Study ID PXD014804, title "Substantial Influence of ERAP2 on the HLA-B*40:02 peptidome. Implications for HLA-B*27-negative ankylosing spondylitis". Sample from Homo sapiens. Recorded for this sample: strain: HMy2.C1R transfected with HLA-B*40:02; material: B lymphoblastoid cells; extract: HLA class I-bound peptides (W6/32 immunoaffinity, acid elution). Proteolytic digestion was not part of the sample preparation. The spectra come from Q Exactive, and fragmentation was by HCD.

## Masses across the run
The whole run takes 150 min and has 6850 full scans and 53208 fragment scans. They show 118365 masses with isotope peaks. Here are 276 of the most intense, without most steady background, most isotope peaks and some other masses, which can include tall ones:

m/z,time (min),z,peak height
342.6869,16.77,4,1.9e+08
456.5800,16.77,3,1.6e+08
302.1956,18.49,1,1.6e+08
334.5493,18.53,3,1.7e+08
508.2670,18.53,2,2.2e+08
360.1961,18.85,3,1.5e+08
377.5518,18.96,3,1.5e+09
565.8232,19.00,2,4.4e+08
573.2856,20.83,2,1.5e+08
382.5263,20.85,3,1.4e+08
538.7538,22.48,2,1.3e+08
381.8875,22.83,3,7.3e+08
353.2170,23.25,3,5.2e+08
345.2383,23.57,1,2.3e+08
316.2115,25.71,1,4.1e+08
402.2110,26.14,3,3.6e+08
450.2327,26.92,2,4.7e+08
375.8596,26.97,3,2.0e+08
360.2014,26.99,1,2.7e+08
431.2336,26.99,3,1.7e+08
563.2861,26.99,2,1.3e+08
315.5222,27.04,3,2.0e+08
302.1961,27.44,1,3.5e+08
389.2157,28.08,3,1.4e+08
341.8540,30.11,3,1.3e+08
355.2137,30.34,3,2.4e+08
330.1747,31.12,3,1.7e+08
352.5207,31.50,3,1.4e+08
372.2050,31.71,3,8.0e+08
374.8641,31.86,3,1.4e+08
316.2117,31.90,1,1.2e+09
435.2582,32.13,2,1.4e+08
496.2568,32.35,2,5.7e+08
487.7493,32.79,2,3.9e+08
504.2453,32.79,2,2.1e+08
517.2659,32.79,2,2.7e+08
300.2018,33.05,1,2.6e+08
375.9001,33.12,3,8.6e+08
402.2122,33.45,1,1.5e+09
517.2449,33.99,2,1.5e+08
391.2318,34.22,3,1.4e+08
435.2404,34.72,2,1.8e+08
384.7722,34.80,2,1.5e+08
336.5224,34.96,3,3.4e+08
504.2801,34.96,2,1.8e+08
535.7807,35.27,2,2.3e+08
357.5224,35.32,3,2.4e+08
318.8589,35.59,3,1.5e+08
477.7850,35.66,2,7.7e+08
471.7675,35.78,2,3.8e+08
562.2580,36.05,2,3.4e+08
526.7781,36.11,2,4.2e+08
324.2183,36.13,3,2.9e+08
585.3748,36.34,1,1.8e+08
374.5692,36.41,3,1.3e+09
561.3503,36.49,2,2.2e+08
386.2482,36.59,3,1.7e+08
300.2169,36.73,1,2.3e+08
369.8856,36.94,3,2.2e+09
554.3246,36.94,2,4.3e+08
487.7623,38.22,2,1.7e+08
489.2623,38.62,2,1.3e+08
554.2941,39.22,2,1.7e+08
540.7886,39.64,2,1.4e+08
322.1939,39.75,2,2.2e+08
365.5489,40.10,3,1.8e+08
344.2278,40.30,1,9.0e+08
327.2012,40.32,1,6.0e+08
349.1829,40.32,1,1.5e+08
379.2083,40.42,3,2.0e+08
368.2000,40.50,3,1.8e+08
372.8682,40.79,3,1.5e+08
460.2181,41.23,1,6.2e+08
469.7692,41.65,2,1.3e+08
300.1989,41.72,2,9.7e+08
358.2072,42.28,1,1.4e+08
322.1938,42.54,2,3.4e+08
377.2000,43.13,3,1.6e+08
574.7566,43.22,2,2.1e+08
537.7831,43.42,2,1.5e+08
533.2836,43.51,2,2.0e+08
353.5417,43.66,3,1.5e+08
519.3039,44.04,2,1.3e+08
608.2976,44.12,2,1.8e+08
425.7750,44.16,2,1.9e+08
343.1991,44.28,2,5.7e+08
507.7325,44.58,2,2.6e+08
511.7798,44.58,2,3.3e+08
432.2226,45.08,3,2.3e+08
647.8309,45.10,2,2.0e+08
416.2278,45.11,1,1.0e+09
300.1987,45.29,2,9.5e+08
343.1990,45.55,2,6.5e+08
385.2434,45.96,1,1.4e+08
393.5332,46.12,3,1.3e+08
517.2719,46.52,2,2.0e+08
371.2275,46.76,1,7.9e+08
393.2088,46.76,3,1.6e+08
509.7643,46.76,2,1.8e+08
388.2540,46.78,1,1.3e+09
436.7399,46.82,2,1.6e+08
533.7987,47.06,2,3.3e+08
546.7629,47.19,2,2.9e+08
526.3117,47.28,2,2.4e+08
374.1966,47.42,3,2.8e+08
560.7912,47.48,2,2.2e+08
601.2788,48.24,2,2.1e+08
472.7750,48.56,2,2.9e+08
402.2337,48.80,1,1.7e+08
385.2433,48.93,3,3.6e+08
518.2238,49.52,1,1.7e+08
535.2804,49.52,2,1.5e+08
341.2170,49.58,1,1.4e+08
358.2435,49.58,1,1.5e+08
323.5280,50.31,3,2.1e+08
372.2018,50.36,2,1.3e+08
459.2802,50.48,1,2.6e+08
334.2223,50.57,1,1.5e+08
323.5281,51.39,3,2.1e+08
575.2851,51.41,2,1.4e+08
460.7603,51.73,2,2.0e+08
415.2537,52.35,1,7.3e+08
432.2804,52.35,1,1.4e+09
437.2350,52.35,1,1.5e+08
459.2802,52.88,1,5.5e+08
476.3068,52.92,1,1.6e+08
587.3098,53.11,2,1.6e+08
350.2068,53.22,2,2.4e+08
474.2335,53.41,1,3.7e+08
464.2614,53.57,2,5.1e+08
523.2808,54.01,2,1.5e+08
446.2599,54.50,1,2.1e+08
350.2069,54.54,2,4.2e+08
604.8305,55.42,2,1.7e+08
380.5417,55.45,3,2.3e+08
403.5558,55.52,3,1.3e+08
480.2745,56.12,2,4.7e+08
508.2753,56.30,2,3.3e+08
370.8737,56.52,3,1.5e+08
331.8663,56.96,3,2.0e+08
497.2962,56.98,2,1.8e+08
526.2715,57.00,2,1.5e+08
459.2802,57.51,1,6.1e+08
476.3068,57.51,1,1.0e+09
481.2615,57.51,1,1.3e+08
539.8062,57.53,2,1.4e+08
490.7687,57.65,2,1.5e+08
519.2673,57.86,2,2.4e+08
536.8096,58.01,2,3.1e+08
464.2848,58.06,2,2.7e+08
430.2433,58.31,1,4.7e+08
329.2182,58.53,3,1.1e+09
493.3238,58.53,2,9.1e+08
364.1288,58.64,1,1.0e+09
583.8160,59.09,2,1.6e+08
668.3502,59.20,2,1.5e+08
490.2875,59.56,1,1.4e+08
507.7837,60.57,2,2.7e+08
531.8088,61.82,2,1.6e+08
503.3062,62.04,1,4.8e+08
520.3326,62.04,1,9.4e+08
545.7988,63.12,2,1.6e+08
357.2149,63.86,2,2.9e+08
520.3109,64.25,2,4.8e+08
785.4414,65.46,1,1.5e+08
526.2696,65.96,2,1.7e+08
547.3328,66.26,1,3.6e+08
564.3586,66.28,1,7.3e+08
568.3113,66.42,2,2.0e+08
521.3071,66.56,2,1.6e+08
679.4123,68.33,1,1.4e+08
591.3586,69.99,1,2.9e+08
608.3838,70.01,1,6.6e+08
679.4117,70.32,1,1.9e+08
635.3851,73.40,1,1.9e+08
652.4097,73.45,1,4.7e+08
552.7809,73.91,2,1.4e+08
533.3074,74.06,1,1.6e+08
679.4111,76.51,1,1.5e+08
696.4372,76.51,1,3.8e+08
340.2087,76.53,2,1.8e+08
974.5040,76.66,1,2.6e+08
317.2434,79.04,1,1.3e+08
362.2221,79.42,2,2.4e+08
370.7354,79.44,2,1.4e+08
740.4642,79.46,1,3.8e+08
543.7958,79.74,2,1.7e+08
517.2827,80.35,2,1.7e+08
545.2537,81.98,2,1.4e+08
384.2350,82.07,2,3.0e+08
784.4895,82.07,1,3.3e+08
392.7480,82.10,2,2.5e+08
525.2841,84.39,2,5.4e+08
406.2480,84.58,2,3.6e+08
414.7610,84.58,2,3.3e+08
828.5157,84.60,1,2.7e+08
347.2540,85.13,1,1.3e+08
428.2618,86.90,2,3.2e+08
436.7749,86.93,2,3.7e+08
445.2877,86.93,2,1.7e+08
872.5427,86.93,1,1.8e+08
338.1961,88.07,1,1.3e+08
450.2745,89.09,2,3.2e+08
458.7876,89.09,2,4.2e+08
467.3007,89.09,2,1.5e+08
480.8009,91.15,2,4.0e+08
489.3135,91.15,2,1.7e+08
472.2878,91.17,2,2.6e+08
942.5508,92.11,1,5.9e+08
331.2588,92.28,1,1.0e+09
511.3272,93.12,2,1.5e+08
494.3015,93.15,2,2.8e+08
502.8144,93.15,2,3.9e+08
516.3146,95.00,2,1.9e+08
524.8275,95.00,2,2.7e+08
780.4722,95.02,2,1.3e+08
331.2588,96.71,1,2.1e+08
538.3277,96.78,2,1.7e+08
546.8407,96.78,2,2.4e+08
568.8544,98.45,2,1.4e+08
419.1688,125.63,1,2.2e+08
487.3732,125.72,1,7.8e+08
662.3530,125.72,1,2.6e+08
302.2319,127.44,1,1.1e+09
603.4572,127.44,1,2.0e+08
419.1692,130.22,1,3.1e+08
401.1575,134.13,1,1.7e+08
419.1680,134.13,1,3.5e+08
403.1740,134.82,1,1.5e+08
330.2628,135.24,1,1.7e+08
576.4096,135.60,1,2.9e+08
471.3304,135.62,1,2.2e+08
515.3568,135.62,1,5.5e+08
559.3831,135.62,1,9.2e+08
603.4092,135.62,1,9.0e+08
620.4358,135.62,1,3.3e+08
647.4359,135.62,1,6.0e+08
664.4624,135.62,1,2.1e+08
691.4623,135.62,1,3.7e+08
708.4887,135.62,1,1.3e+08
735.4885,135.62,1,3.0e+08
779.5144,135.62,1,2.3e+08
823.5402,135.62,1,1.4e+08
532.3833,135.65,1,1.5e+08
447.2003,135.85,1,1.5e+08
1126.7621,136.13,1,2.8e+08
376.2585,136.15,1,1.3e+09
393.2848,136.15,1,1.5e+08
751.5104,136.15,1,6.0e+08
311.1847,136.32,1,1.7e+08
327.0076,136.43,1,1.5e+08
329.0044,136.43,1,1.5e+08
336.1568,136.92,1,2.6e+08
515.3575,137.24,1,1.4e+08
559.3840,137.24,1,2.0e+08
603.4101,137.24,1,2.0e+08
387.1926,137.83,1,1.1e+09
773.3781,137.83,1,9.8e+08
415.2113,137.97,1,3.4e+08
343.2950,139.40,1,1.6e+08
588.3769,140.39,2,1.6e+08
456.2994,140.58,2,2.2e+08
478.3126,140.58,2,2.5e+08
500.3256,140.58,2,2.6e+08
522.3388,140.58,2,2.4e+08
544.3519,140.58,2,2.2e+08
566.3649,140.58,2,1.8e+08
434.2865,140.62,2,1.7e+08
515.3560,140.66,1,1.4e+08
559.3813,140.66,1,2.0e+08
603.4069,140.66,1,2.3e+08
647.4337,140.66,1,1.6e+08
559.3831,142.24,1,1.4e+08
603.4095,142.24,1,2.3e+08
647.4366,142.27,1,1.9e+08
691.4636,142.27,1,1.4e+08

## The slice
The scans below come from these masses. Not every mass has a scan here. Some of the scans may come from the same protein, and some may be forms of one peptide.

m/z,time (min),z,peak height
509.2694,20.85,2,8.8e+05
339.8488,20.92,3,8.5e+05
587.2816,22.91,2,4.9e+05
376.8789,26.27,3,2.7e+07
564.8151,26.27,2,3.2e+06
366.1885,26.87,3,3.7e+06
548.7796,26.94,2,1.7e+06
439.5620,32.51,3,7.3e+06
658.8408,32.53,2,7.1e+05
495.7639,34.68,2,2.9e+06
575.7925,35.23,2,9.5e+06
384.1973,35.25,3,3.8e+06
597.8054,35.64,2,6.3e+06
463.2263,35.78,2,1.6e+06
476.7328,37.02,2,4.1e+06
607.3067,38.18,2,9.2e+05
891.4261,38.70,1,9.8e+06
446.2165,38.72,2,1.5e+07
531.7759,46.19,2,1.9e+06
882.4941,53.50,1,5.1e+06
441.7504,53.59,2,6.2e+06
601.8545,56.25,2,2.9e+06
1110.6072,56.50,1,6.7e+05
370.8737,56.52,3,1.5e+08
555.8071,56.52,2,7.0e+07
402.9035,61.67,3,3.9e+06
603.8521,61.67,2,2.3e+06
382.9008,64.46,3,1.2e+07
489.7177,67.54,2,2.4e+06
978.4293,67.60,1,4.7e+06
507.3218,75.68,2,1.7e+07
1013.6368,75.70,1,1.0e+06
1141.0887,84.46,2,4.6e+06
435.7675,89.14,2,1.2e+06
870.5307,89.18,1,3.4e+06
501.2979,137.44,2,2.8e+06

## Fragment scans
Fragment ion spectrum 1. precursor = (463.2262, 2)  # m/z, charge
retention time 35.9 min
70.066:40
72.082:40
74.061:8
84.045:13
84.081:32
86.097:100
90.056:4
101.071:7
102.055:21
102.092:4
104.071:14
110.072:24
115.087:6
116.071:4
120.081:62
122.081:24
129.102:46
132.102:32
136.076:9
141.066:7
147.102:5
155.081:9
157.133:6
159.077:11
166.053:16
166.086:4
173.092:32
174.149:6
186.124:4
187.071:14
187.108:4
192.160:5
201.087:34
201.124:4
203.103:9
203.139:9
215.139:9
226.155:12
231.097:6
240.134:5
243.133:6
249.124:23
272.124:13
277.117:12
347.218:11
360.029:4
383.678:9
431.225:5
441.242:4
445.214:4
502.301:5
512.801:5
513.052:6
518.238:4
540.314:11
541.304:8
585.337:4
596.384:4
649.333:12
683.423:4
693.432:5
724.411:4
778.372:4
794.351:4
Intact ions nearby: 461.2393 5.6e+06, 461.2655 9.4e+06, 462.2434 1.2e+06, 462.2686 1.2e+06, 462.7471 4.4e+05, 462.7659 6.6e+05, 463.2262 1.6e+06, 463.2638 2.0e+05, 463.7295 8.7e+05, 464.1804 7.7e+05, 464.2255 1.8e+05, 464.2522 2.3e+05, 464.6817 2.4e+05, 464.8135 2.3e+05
Ions assigned: 132.102 [y1] | 203.139 [y2] | 502.301 [y5] | 649.333 [y6] | 778.372 [y7] | 277.117 [b2] | 794.351 [b7] | 585.337 [y6-CH4SO] | 249.124 [a2] | 431.225 [prec-CH4SO(2+)] | 84.045 [Imm-E-H2O] | 84.081 [Imm-K-NH3] | 86.097 [Imm-L/I] | 102.055 [Imm-E] | 120.081 [Imm-F]
Putative peptide: FEM(ox)NGKAL [65%]; else FEGKNM(ox)AL [35%]
The evidence is split between these peptides.
Source protein: Transcription factor ETV6 (ETV6, P41212), if the peptide is right

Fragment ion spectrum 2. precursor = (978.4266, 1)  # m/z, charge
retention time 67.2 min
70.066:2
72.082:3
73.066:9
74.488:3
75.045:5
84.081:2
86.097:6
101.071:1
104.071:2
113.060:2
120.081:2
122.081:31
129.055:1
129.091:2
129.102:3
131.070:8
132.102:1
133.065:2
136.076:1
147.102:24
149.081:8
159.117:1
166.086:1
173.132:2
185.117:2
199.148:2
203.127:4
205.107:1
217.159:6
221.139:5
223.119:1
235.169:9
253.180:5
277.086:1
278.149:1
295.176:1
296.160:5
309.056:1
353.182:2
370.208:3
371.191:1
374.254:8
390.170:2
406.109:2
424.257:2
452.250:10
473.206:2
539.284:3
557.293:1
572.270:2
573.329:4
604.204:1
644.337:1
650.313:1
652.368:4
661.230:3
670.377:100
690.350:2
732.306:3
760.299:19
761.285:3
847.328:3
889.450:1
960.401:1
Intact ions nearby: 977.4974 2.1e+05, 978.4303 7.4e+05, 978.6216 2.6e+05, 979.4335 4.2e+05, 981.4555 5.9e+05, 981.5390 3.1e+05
Ions assigned: 132.102 [y1] | 604.204 [b5] | 661.230 [b6] | 760.299 [b7] | 847.328 [b8] | 732.306 [a7] | 960.401 [prec-H2O] | 72.082 [Imm-V] | 86.097 [Imm-L/I]
Putative peptide: SEEEEGVSI [85%]; else something unlisted [15%]
Source protein: Titin (TTN, Q8WZ42)

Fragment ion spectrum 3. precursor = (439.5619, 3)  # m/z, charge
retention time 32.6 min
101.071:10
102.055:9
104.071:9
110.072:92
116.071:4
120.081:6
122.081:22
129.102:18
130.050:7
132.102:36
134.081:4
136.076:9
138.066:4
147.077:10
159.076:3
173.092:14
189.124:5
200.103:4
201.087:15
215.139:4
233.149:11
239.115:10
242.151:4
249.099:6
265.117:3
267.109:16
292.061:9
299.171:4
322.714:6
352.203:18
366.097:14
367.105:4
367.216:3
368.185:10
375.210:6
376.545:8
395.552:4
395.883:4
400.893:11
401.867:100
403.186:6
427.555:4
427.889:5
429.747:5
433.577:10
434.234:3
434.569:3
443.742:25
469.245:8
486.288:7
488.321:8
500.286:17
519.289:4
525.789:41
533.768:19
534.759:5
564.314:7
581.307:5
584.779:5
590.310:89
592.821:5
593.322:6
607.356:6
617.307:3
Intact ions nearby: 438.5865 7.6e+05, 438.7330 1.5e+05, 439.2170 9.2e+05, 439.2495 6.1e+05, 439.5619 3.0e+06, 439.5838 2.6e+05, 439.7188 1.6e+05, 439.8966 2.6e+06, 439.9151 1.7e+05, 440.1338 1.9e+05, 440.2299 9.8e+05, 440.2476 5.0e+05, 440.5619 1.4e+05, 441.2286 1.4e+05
Ions assigned: 132.102 [y1] | 233.149 [y2] | 488.321 [y4] | 322.714 [y5(2+)] | 525.789 [y8(2+)] | 590.310 [y9(2+)] | 267.109 [b2] | 215.139 [y2-H2O] | 581.307 [y9-H2O(2+)] | 249.099 [b2-H2O] | 533.768 [b8-H2O(2+)] | 584.779 [b9-NH3(2+)] | 239.115 [a2] | 102.055 [Imm-E] | 110.072 [Imm-H] | 136.076 [Imm-Y]
Putative peptide: HEYNERVRTL [99%]
Source protein: Centromere protein F (CENPF, P49454)

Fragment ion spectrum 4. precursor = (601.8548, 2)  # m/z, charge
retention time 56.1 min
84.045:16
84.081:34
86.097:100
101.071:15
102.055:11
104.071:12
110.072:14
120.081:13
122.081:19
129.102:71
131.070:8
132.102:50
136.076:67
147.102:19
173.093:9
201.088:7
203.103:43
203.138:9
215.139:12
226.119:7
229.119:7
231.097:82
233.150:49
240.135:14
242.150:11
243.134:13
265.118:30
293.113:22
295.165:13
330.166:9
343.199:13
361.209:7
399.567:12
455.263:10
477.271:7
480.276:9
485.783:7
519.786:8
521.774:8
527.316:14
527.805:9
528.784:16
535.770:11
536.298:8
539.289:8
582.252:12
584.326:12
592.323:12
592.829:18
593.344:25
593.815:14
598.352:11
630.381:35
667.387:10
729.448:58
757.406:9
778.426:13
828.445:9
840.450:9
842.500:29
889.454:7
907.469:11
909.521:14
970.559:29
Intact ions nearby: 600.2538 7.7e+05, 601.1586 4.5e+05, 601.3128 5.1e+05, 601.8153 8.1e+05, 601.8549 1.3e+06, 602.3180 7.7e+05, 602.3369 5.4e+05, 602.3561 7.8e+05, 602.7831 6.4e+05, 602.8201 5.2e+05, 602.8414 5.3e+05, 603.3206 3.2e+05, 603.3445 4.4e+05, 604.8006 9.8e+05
Ions assigned: 132.102 [y1] | 233.150 [y2] | 361.209 [y3] | 842.500 [b7] | 970.559 [b8] | 485.783 [b8(2+)] | 215.139 [y2-H2O] | 343.199 [y3-H2O] | 240.135 [b2-H2O] | 477.271 [b8-NH3(2+)] | 593.344 [prec-NH3(2+)] | 84.045 [Imm-E-H2O] | 84.081 [Imm-K-NH3] | 86.097 [Imm-L/I] | 101.071 [Imm-Q] | 102.055 [Imm-E]
Putative peptide: KEKTELLQTL [90%]
Source protein: Centromere protein F (CENPF, P49454)

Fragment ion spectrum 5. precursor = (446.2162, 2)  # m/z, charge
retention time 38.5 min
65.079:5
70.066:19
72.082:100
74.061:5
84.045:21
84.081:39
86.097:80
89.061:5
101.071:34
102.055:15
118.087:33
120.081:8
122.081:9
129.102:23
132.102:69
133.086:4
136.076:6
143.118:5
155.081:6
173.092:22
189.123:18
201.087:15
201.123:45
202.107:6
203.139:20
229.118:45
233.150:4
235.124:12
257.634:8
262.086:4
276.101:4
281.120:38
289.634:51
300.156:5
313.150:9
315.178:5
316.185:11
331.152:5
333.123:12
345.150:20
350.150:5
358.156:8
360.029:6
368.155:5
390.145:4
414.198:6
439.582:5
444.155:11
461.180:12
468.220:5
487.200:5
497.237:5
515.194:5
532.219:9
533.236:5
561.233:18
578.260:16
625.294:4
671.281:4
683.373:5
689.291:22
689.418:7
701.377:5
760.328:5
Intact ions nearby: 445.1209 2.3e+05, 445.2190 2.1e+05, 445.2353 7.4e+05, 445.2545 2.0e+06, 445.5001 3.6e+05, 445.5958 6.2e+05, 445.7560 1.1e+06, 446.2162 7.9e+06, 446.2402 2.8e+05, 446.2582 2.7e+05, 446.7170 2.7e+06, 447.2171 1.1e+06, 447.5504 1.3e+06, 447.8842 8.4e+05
Ions assigned: 132.102 [y1] | 203.139 [y2] | 229.118 [b2] | 300.156 [b3] | 414.198 [b5] | 561.233 [b6] | 689.291 [b7] | 760.328 [b8] | 497.237 [b6-CH4SO] | 625.294 [b7-CH4SO] | 671.281 [b7-H2O] | 201.123 [a2] | 533.236 [a6] | 173.092 [EA-CO internal] | 201.087 [EA internal] | 262.086 [GGM(ox) internal] | 276.101 [M(ox)Q internal] | 333.123 [GM(ox)Q internal] | 390.145 [GGM(ox)Q internal] | 72.082 [Imm-V] | 84.045 [Imm-E-H2O] | 86.097 [Imm-L/I] | 101.071 [Imm-Q] | 102.055 [Imm-E]
Putative peptide: VEAGGM(ox)QAL [99%]
Source protein: Catenin beta-1 (CTNNB1, P35222) (or a close relative)

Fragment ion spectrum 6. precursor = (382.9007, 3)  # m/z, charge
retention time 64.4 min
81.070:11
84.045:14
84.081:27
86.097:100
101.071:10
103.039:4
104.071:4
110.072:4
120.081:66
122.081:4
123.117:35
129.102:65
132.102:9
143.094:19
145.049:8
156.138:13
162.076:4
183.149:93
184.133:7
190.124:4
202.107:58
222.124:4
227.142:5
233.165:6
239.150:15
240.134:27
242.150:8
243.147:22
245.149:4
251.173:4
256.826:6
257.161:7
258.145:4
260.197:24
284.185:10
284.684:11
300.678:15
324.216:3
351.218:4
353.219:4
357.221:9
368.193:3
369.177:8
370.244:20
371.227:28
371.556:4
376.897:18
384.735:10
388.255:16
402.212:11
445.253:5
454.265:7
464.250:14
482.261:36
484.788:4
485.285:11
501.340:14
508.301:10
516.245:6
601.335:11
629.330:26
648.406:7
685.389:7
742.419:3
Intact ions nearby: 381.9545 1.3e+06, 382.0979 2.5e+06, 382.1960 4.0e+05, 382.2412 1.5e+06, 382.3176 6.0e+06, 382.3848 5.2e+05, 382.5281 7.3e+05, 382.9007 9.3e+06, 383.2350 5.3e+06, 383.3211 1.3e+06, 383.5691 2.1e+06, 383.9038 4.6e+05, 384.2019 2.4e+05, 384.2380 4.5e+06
Ions assigned: 132.102 [y1] | 260.197 [y2] | 388.255 [y3] | 501.340 [y4] | 251.173 [y4(2+)] | 648.406 [y5] | 508.301 [b8(2+)] | 370.244 [y3-H2O] | 371.227 [y3-NH3] | 368.193 [b3-H2O] | 369.177 [b3-NH3] | 482.261 [b4-NH3] | 629.330 [b5-NH3] | 742.419 [b6-NH3] | 101.071 [a1] | 376.897 [prec-H2O(3+)] | 84.045 [Imm-E-H2O] | 84.081 [Imm-K-NH3] | 86.097 [Imm-L/I] | 120.081 [Imm-F]
Putative peptide: QEKLFIQKL [75%]; else QKELFIQKL [25%]
The peaks leave doubt about the order of one residue pair.
Source protein: Serine/threonine-protein phosphatase 2A 56 kDa regulatory subunit gamma isoform (PPP2R5C, Q13362), if the peptide is right

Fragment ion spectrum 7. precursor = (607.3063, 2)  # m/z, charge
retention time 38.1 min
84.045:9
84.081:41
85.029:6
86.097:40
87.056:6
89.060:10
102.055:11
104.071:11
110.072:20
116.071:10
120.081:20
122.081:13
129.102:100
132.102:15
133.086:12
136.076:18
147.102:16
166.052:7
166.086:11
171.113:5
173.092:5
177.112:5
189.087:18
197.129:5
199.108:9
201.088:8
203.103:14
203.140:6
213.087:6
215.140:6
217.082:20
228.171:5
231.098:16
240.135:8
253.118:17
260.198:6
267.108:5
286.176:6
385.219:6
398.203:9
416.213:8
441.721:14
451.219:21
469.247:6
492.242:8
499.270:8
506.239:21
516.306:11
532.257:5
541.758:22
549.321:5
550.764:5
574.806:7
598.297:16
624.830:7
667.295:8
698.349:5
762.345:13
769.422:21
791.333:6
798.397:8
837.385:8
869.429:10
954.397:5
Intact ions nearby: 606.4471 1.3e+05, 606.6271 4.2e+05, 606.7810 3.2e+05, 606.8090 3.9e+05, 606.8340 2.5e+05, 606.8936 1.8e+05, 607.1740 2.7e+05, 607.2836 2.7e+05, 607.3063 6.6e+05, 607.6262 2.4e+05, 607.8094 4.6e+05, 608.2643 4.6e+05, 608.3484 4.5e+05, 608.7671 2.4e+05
Ions assigned: 132.102 [y1] | 203.140 [y2] | 469.247 [y4] | 798.397 [y7] | 869.429 [y8] | 499.270 [y9(2+)] | 217.082 [b2] | 416.213 [b4] | 441.721 [b8(2+)] | 506.239 [b9(2+)] | 541.758 [b10(2+)] | 398.203 [b4-H2O] | 189.087 [a2] | 598.297 [prec-H2O(2+)] | 84.045 [Imm-E-H2O] | 84.081 [Imm-K-NH3] | 86.097 [Imm-L/I] | 102.055 [Imm-E] | 110.072 [Imm-H]
Putative peptide: SEKASIEHEAL [99%]
Source protein: Centromere protein F (CENPF, P49454)

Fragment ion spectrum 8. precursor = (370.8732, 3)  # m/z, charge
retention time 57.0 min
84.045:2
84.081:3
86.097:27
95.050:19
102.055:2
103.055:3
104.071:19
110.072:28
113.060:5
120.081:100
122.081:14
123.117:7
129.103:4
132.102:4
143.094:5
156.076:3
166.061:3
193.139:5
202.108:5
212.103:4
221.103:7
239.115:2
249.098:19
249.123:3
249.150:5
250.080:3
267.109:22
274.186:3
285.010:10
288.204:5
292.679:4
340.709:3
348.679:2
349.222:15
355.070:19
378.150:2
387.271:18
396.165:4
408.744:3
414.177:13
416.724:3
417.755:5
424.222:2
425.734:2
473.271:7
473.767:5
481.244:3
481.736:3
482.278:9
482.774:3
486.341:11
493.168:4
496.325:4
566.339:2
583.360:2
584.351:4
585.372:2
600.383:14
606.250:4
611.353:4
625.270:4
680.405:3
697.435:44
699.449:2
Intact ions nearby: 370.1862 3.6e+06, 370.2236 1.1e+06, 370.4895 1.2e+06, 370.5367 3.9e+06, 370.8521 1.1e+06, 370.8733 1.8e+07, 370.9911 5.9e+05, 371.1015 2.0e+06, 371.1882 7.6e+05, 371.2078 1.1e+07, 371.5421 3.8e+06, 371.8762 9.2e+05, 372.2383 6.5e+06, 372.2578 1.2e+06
Ions assigned: 132.102 [y1] | 288.204 [y2] | 387.271 [y3] | 486.341 [y4] | 600.383 [y5] | 697.435 [y6] | 349.222 [y6(2+)] | 417.755 [y7(2+)] | 482.278 [y8(2+)] | 414.177 [b3] | 625.270 [b5] | 583.360 [y5-NH3] | 680.405 [y6-NH3] | 340.709 [y6-NH3(2+)] | 473.271 [y8-H2O(2+)] | 396.165 [b3-H2O] | 249.123 [a2] | 212.103 [PN internal] | 239.115 [EH-CO internal] | 249.098 [EH-H2O internal] | 267.109 [EH internal] | 566.339 [PNVVR internal] | 84.045 [Imm-E-H2O] | 86.097 [Imm-L/I] | 102.055 [Imm-E] | 110.072 [Imm-H] | 120.081 [Imm-F]
Putative peptide: FEHPNVVRL [99%]
Source protein: Cyclin-dependent kinase 4 (CDK4, P11802) (or a close relative)

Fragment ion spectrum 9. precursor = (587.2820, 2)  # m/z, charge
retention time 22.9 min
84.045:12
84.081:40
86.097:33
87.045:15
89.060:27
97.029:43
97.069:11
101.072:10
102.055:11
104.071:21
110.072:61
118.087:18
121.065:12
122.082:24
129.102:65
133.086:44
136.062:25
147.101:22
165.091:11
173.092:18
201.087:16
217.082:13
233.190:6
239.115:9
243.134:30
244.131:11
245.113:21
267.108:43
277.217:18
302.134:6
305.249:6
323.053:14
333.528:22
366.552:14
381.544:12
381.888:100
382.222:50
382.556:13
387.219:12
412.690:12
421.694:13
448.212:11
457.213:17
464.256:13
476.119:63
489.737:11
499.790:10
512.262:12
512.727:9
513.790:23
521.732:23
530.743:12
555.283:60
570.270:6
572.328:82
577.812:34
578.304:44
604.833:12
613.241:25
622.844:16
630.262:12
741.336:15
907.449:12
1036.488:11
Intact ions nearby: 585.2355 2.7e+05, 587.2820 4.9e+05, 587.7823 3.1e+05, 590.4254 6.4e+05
Ions assigned: 907.449 [y8] | 1036.488 [y9] | 267.108 [b2] | 613.241 [b5] | 741.336 [b6] | 421.694 [b7(2+)] | 457.213 [b8(2+)] | 521.732 [b9(2+)] | 243.134 [y2-H2O] | 412.690 [b7-H2O(2+)] | 448.212 [b8-H2O(2+)] | 512.727 [b9-H2O(2+)] | 239.115 [a2] | 555.283 [prec-CH4SO(2+)] | 302.134 [TAE internal] | 84.045 [Imm-E-H2O] | 84.081 [Imm-K-NH3] | 86.097 [Imm-L/I] | 101.072 [Imm-Q] | 102.055 [Imm-E] | 110.072 [Imm-H]
Putative peptide: HEM(ox)AQKTAEL [99%]
Source protein: Centromere protein F (CENPF, P49454)

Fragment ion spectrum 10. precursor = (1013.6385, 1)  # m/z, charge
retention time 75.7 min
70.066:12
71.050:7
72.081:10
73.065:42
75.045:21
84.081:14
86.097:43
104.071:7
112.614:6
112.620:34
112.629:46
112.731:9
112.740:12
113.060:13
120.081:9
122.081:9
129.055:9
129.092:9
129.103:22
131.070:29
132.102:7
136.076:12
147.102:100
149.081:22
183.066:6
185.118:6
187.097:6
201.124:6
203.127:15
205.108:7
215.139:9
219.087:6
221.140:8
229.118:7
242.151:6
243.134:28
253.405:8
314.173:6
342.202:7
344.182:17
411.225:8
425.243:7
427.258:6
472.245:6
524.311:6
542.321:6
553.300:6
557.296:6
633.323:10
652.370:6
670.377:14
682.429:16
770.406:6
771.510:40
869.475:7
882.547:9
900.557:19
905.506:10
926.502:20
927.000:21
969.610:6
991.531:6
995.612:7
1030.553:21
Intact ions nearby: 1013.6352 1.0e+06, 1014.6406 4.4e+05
Ions assigned: 132.102 [y1] | 771.510 [y7] | 900.557 [y8] | 243.134 [b2] | 314.173 [b3] | 427.258 [b4] | 682.429 [b6] | 882.547 [b8] | 215.139 [a2] | 72.081 [Imm-V] | 86.097 [Imm-L/I]
Putative peptide: IEALVRTVL [99%]
Source protein: Catenin beta-1 (CTNNB1, P35222)

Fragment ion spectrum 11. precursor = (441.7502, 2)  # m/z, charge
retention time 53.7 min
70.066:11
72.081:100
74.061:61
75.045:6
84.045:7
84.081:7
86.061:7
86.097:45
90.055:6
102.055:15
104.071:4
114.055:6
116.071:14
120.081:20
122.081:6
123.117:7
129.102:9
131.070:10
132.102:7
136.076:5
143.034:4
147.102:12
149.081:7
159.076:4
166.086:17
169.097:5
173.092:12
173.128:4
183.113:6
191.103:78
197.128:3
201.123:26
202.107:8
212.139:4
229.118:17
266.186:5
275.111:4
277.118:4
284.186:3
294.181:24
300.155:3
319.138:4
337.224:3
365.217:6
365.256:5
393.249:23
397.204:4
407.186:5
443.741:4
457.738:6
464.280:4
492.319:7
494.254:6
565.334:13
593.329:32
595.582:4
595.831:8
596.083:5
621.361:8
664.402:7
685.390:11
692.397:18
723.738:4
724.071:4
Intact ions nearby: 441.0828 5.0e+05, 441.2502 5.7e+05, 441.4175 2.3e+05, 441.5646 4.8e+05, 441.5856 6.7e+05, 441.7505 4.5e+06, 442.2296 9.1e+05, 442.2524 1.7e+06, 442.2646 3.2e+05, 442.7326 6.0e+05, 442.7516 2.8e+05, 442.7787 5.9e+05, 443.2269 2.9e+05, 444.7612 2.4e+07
Ions assigned: 90.055 [y1] | 191.103 [y2] | 229.118 [b2] | 300.155 [b3] | 397.204 [b4] | 593.329 [b6] | 692.397 [b7] | 173.092 [y2-H2O] | 565.334 [y6-H2O] | 201.123 [a2] | 664.402 [a7] | 169.097 [AP internal] | 197.128 [PV internal] | 294.181 [PPV internal] | 365.217 [APPV internal] | 393.249 [PPVV internal] | 70.066 [Imm-P] | 72.081 [Imm-V] | 74.061 [Imm-T] | 84.045 [Imm-E-H2O] | 102.055 [Imm-E]
Putative peptide: VEAPPVVTA [99%]
Source protein: Synaptojanin-2 (SYNJ2, O15056)

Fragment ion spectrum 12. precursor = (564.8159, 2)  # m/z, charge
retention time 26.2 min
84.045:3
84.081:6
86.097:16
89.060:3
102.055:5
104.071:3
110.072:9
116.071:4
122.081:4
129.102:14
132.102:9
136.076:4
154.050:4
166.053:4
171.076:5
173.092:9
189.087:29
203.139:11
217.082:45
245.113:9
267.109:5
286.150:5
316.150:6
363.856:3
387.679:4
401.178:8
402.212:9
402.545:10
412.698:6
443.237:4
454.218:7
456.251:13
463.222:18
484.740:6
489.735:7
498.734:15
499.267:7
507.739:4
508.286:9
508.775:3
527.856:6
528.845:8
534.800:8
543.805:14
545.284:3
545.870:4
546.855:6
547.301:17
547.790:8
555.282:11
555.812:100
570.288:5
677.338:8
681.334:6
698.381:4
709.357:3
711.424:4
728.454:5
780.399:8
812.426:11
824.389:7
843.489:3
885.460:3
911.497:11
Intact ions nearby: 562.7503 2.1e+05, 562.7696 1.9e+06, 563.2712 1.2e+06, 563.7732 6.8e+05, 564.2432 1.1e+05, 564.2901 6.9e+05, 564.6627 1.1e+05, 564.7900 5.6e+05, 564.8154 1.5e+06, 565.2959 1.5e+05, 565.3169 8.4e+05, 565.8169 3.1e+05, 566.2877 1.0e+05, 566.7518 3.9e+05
Ions assigned: 132.102 [y1] | 203.139 [y2] | 728.454 [y6] | 286.150 [b2] | 401.178 [b3] | 499.267 [b8(2+)] | 711.424 [y6-NH3] | 555.812 [prec-H2O(2+)] | 84.045 [Imm-E-H2O] | 86.097 [Imm-L/I] | 102.055 [Imm-E]
Putative peptide: REDNRRVAL [95%]
Source protein: Protein YIPF1 (YIPF1, Q9Y548)

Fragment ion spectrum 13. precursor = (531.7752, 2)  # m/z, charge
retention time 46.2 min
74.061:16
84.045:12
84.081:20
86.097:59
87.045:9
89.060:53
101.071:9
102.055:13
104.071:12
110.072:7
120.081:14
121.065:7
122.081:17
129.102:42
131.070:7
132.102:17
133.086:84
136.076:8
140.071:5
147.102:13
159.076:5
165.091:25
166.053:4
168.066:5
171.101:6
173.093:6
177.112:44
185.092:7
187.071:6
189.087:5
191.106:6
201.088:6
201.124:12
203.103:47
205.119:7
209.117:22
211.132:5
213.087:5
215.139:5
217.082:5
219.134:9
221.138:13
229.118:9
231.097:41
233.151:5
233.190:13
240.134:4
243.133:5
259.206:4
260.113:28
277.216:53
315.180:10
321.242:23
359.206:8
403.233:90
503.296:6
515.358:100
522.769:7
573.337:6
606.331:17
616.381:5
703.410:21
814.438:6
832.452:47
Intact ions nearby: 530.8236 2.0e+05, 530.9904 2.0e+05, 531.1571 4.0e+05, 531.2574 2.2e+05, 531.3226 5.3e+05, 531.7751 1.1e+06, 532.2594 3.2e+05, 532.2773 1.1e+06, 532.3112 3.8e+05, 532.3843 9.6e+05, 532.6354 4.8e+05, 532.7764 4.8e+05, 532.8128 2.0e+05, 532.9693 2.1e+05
Ions assigned: 132.102 [y1] | 219.134 [y2] | 503.296 [y4] | 616.381 [y5] | 703.410 [y6] | 832.452 [y7] | 231.097 [b2] | 201.124 [y2-H2O] | 814.438 [y7-H2O] | 213.087 [b2-H2O] | 74.061 [a1] | 203.103 [a2] | 522.769 [prec-H2O(2+)] | 84.045 [Imm-E-H2O] | 86.097 [Imm-L/I] | 101.071 [Imm-Q] | 102.055 [Imm-E]
Putative peptide: TEESLRQSL [99%]
Source protein: Kinesin-like protein KIF3A (KIF3A, Q9Y496)

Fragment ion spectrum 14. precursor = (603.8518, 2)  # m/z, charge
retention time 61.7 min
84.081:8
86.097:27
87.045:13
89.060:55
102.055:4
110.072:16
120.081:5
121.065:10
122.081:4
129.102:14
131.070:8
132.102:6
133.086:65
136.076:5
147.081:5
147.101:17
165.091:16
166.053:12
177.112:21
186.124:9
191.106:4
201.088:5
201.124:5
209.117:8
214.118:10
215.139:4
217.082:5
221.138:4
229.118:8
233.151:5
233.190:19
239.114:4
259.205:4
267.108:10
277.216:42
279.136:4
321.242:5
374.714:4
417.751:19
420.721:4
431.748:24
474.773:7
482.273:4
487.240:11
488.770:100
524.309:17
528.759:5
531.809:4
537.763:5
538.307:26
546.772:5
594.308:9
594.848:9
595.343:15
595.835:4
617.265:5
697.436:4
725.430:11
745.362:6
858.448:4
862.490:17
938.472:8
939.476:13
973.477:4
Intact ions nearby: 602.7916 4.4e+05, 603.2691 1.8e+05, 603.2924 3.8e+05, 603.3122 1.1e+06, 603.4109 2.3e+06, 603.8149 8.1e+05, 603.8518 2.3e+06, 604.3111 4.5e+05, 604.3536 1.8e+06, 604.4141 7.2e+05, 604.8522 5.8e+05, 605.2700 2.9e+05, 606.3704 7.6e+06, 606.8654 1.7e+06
Ions assigned: 132.102 [y1] | 482.273 [y4] | 229.118 [b2] | 725.430 [b6] | 862.490 [b7] | 431.748 [b7(2+)] | 488.770 [b8(2+)] | 538.307 [b9(2+)] | 201.124 [a2] | 697.436 [a6] | 594.848 [prec-H2O(2+)] | 595.343 [prec-NH3(2+)] | 86.097 [Imm-L/I] | 102.055 [Imm-E] | 110.072 [Imm-H]
Putative peptide: VEIRNLHNVL [99%]
Source protein: Centromere protein F (CENPF, P49454)

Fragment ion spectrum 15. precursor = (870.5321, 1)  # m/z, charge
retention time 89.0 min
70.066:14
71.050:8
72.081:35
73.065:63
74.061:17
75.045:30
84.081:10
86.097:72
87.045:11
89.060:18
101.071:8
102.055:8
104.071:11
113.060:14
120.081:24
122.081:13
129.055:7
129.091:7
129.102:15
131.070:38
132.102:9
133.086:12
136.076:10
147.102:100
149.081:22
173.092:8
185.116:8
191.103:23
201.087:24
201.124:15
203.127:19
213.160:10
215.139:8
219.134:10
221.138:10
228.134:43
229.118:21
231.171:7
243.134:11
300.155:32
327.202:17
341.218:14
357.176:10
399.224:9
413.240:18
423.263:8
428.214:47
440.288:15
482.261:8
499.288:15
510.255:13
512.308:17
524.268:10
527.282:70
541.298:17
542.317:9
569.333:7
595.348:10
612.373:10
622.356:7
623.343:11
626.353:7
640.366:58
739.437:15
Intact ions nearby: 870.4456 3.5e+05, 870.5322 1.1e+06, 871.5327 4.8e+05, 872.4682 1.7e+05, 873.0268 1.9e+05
Ions assigned: 132.102 [y1] | 231.171 [y2] | 201.087 [b2] | 300.155 [b3] | 428.214 [b4] | 527.282 [b5] | 640.366 [b6] | 739.437 [b7] | 213.160 [y2-H2O] | 510.255 [b5-NH3] | 622.356 [b6-H2O] | 623.343 [b6-NH3] | 173.092 [a2] | 499.288 [a5] | 612.373 [a6] | 327.202 [VQV internal] | 341.218 [QVL internal] | 357.176 [EVQ internal] | 440.288 [VQVL internal] | 72.081 [Imm-V] | 86.097 [Imm-L/I] | 101.071 [Imm-Q] | 102.055 [Imm-E]
Putative peptide: AEVQVLVL [95%]
Source protein: Large ribosomal subunit protein uL13 (RPL13A, P40429)

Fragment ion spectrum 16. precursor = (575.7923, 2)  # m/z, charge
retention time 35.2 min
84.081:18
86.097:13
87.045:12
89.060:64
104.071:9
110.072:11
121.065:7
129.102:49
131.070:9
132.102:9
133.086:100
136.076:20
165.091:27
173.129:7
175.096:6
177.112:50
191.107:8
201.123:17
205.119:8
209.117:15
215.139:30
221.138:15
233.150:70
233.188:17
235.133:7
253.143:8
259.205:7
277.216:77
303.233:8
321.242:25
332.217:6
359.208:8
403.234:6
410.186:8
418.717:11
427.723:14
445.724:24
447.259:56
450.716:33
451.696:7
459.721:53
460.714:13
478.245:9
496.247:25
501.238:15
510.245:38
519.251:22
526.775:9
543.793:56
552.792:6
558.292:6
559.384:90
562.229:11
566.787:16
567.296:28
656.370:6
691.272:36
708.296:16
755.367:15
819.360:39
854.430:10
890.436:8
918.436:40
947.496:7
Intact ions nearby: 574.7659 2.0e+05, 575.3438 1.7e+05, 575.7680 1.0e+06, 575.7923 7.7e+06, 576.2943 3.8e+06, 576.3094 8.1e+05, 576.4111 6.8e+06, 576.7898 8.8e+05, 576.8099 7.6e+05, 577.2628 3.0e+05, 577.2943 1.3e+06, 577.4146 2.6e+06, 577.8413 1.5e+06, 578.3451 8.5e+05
Ions assigned: 132.102 [y1] | 233.150 [y2] | 332.217 [y3] | 562.229 [b4] | 691.272 [b5] | 819.360 [b6] | 410.186 [b6(2+)] | 918.436 [b7] | 459.721 [b7(2+)] | 510.245 [b8(2+)] | 215.139 [y2-H2O] | 755.367 [b6-CH4SO] | 450.716 [b7-H2O(2+)] | 501.238 [b8-H2O(2+)] | 890.436 [a7] | 543.793 [prec-CH4SO(2+)] | 566.787 [prec-H2O(2+)] | 84.081 [Imm-K-NH3] | 86.097 [Imm-L/I]
Putative peptide: REM(ox)EEKVTL [99%]
Source protein: Serine/threonine-protein kinase Nek9 (NEK9, Q8TD19)

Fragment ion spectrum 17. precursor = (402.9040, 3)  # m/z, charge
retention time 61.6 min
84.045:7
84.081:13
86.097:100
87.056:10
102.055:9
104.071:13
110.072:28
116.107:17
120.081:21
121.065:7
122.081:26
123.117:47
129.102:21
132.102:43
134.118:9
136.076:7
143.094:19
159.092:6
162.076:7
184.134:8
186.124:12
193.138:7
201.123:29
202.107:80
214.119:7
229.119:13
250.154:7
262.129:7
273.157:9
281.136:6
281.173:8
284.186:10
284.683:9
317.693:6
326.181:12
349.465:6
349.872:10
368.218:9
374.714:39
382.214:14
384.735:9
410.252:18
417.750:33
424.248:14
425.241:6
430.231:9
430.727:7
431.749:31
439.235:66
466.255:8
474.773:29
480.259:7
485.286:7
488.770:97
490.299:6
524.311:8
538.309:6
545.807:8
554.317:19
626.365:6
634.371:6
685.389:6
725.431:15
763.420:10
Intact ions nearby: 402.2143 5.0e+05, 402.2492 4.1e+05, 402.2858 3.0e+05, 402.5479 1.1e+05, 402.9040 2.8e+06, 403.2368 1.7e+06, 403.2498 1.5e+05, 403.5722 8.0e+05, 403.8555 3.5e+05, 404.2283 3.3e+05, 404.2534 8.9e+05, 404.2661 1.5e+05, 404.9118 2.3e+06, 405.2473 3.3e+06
Same neutral mass as scan 14, in a different charge state and at about the same time. The peaks in common include that scan's b2, b6, b7(2+), b8(2+), b9(2+) and y1.
Ions assigned: 132.102 [y1] | 554.317 [y9(2+)] | 229.119 [b2] | 725.431 [b6] | 431.749 [b7(2+)] | 488.770 [b8(2+)] | 538.309 [b9(2+)] | 545.807 [y9-NH3(2+)] | 480.259 [b8-NH3(2+)] | 201.123 [a2] | 84.045 [Imm-E-H2O] | 86.097 [Imm-L/I] | 87.056 [Imm-N] | 102.055 [Imm-E] | 110.072 [Imm-H]
Putative peptide: VEIRNLHNVL [99%]
Source protein: Centromere protein F (CENPF, P49454)

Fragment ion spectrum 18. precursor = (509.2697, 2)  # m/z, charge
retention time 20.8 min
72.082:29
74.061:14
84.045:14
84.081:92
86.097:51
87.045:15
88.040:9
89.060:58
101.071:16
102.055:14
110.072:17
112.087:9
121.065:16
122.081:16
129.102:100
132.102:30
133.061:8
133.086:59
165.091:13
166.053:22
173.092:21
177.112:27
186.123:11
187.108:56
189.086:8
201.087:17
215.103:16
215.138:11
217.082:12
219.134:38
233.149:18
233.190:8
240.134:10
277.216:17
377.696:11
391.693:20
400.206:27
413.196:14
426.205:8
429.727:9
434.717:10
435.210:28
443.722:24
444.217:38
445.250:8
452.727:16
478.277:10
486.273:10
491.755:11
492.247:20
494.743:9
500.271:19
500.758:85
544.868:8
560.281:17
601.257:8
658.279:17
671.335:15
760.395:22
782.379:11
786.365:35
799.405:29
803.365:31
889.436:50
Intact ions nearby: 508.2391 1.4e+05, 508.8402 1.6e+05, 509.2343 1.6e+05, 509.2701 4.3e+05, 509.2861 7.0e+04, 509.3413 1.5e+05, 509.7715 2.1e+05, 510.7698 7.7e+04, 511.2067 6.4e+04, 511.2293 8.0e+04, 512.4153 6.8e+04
Ions assigned: 132.102 [y1] | 219.134 [y2] | 760.395 [y7] | 889.436 [y8] | 799.405 [b7] | 400.206 [b7(2+)] | 443.722 [b8(2+)] | 240.134 [b2-H2O] | 782.379 [b7-NH3] | 391.693 [b7-NH3(2+)] | 434.717 [b8-H2O(2+)] | 435.210 [b8-NH3(2+)] | 500.758 [prec-NH3(2+)] | 84.045 [Imm-E-H2O] | 84.081 [Imm-K-NH3] | 86.097 [Imm-L/I] | 88.040 [Imm-D] | 101.071 [Imm-Q] | 102.055 [Imm-E] | 112.087 [Imm-R-NH3]
Putative peptide: KEDRAAQSL [99%]
Source protein: ATP-dependent RNA helicase DDX19A (DDX19A, Q9NUU7) (or a close relative)

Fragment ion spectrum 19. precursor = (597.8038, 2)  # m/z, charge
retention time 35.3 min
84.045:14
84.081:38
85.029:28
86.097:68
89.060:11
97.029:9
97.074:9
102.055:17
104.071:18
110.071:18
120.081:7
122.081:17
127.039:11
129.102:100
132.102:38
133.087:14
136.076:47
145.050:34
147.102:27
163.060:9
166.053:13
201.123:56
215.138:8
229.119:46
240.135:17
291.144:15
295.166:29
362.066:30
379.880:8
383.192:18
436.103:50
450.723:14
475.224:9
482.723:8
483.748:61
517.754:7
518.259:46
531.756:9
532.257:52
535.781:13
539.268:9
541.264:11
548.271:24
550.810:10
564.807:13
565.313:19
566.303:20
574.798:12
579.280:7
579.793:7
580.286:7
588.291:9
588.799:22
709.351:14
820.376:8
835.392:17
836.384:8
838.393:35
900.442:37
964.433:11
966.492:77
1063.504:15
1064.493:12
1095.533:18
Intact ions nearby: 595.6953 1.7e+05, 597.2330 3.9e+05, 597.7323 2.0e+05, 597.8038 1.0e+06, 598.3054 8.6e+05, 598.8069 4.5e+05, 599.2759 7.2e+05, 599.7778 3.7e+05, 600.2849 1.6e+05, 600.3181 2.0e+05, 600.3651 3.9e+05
Ions assigned: 132.102 [y1] | 295.166 [y2] | 709.351 [y5] | 838.393 [y6] | 966.492 [y7] | 483.748 [y7(2+)] | 1095.533 [y8] | 548.271 [y8(2+)] | 229.119 [b2] | 900.442 [b7] | 450.723 [b7(2+)] | 1063.504 [b8] | 532.257 [b8(2+)] | 820.376 [y6-H2O] | 539.268 [y8-H2O(2+)] | 201.123 [a2] | 588.799 [prec-H2O(2+)] | 84.045 [Imm-E-H2O] | 84.081 [Imm-K-NH3] | 86.097 [Imm-L/I] | 102.055 [Imm-E] | 136.076 [Imm-Y]
Putative peptide: VEKEREEYL [99%]
Source protein: Intraflagellar transport protein 81 homolog (IFT81, Q8WYA0)

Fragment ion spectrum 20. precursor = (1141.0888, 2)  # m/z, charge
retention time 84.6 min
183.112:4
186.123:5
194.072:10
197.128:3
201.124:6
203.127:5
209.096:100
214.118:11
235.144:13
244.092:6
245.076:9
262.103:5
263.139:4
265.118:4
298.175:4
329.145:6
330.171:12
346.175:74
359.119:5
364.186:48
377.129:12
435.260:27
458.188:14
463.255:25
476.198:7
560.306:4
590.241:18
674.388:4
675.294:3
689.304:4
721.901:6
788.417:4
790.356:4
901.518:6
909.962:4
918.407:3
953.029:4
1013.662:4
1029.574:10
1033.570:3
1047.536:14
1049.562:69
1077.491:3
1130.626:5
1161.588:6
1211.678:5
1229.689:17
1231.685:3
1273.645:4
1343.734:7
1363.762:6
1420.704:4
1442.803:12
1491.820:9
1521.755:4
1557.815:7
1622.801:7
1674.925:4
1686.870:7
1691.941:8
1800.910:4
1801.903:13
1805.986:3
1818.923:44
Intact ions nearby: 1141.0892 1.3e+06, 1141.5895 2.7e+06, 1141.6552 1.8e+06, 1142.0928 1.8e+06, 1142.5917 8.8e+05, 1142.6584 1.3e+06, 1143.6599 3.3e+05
Ions assigned: nothing assigned
Putative peptide: not identified

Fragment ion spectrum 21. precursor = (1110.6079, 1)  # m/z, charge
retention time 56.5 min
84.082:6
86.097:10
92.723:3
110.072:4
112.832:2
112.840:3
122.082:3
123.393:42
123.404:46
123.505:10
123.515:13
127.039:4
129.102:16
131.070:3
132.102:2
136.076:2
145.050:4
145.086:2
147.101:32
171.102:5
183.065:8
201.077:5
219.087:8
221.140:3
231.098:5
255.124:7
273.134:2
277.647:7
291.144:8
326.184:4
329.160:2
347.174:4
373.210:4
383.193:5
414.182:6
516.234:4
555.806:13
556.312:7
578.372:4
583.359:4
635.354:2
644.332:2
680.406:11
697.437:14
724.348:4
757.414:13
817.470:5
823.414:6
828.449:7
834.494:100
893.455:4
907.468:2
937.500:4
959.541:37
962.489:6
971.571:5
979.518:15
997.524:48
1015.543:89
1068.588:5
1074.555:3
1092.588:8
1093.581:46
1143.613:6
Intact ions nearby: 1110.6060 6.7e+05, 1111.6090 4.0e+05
The same neutral mass as scan 8, in a different charge state and at about the same time. The peaks in common include that scan's b3, y1 and y6.
Ions assigned: 132.102 [y1] | 697.437 [y6] | 834.494 [y7] | 414.182 [b3] | 724.348 [b6] | 823.414 [b7] | 979.518 [b8] | 583.359 [y5-NH3] | 680.406 [y6-NH3] | 817.470 [y7-NH3] | 962.489 [b8-NH3] | 1092.588 [prec-H2O] | 1093.581 [prec-NH3] | 86.097 [Imm-L/I] | 110.072 [Imm-H]
Putative peptide: FEHPNVVRL [99%]
Source protein: Cyclin-dependent kinase 4 (CDK4, P11802) (or a close relative)

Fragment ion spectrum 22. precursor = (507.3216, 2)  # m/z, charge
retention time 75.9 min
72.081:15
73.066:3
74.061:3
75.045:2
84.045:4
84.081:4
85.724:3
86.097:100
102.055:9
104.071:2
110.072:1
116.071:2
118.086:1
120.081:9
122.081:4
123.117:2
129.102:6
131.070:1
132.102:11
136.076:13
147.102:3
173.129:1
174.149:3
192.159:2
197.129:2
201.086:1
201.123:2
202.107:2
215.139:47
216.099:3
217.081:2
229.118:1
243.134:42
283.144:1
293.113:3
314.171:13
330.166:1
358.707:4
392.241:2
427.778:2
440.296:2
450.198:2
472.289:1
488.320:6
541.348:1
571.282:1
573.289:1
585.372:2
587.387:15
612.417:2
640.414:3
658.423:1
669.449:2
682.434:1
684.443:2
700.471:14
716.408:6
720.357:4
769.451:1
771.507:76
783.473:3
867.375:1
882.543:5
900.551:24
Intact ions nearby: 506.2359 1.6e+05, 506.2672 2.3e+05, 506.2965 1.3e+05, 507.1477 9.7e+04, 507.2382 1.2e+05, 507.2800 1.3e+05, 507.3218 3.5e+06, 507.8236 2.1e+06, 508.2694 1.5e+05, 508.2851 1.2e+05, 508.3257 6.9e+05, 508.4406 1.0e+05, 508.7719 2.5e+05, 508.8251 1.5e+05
The same neutral mass as scan 10, at another charge and at about the same time. The peaks in common include that scan's b2, b3, b8, y1, y7 and y8.
Ions assigned: 132.102 [y1] | 488.320 [y4] | 587.387 [y5] | 700.471 [y6] | 771.507 [y7] | 900.551 [y8] | 243.134 [b2] | 314.171 [b3] | 783.473 [b7] | 392.241 [b7(2+)] | 882.543 [b8] | 215.139 [a2] | 173.129 [TV-CO internal] | 201.086 [EA internal] | 201.123 [TV internal] | 440.296 [ALVR internal] | 72.081 [Imm-V] | 74.061 [Imm-T] | 84.045 [Imm-E-H2O] | 86.097 [Imm-L/I] | 102.055 [Imm-E]
Putative peptide: IEALVRTVL [99%]
Source protein: Catenin beta-1 (CTNNB1, P35222)

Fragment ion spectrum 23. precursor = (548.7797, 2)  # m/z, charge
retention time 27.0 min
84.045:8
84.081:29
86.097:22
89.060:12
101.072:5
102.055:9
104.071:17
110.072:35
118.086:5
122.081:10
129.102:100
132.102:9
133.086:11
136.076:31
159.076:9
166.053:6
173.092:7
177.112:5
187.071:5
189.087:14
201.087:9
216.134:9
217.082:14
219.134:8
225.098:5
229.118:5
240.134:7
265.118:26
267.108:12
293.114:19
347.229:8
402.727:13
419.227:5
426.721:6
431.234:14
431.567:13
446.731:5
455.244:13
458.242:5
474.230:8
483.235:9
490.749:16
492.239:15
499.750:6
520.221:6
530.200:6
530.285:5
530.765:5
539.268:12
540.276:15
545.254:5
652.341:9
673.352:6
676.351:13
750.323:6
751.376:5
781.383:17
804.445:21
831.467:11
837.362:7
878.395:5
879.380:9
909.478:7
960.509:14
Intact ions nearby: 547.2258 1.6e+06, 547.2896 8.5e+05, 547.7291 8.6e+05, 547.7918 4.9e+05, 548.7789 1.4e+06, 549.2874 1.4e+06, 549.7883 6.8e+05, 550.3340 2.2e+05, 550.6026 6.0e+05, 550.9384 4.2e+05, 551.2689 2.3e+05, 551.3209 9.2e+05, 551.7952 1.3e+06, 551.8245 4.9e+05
Ions assigned: 132.102 [y1] | 347.229 [y3] | 676.351 [y6] | 804.445 [y7] | 402.727 [y7(2+)] | 293.114 [b2] | 750.323 [b6] | 837.362 [b7] | 483.235 [b8(2+)] | 458.242 [y8-H2O(2+)] | 474.230 [b4-H2O] | 265.118 [a2] | 84.045 [Imm-E-H2O] | 84.081 [Imm-K-NH3] | 86.097 [Imm-L/I] | 102.055 [Imm-E] | 136.076 [Imm-Y]
Putative peptide: YEKAEESKL [99%]
Source protein: Prolyl 3-hydroxylase OGFOD1 (OGFOD1, Q8N543)

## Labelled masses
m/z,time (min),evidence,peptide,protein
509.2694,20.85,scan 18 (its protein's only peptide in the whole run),KEDRAAQSL,DDX19A (or a close relative) (rests on one peptide)
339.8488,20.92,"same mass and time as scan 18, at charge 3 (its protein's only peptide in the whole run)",KEDRAAQSL,DDX19A (or a close relative) (rests on one peptide)
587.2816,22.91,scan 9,HEM(ox)AQKTAEL,CENPF
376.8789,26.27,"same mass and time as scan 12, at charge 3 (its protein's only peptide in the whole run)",REDNRRVAL,YIPF1 (rests on one peptide)
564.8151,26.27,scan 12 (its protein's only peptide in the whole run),REDNRRVAL,YIPF1 (rests on one peptide)
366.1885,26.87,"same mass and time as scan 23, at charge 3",YEKAEESKL,OGFOD1
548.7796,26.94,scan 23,YEKAEESKL,OGFOD1
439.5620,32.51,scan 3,HEYNERVRTL,CENPF
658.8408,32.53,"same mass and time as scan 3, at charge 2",HEYNERVRTL,CENPF
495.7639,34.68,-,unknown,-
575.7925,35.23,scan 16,REM(ox)EEKVTL,NEK9
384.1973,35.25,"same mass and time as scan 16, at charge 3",REM(ox)EEKVTL,NEK9
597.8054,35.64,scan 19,VEKEREEYL,IFT81
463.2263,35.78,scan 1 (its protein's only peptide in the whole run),FEM(ox)NGKAL (uncertain),"ETV6, if the peptide is right (rests on one peptide)"
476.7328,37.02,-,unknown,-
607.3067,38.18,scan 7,SEKASIEHEAL,CENPF
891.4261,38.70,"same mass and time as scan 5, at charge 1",VEAGGM(ox)QAL,CTNNB1 (or a close relative)
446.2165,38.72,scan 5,VEAGGM(ox)QAL,CTNNB1 (or a close relative)
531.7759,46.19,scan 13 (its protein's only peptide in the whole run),TEESLRQSL,KIF3A (rests on one peptide)
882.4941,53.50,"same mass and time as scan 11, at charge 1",VEAPPVVTA,SYNJ2
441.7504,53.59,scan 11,VEAPPVVTA,SYNJ2
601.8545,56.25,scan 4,KEKTELLQTL,CENPF
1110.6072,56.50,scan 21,FEHPNVVRL,CDK4 (or a close relative)
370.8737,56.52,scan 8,FEHPNVVRL,CDK4 (or a close relative)
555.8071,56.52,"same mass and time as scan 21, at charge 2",FEHPNVVRL,CDK4 (or a close relative)
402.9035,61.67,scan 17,VEIRNLHNVL,CENPF
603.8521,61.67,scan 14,VEIRNLHNVL,CENPF
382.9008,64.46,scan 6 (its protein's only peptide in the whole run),QEKLFIQKL (uncertain),"PPP2R5C, if the peptide is right (rests on one peptide)"
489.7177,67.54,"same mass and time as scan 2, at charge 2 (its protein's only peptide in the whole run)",SEEEEGVSI,TTN (rests on one peptide)
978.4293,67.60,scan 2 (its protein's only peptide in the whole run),SEEEEGVSI,TTN (rests on one peptide)
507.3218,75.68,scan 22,IEALVRTVL,CTNNB1
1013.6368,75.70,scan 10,IEALVRTVL,CTNNB1
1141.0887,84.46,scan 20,unknown,-
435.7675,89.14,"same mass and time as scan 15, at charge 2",AEVQVLVL,RPL13A
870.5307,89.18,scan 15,AEVQVLVL,RPL13A
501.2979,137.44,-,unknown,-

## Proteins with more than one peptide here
- Scans 3, 4, 7, 9, 14 and 17: 5 peptides of Centromere protein F (CENPF, P49454). These scans cover residues 659-668, 677-686, 1909-1919, 2010-2019 and 2626-2635 of its 3114 residues.
- Scans 5, 10 and 22: 2 peptides of Catenin beta-1 (CTNNB1, P35222). These scans cover residues 358-366 and 444-452 of its 781 residues. 1 of the peptides could also come from a close relative.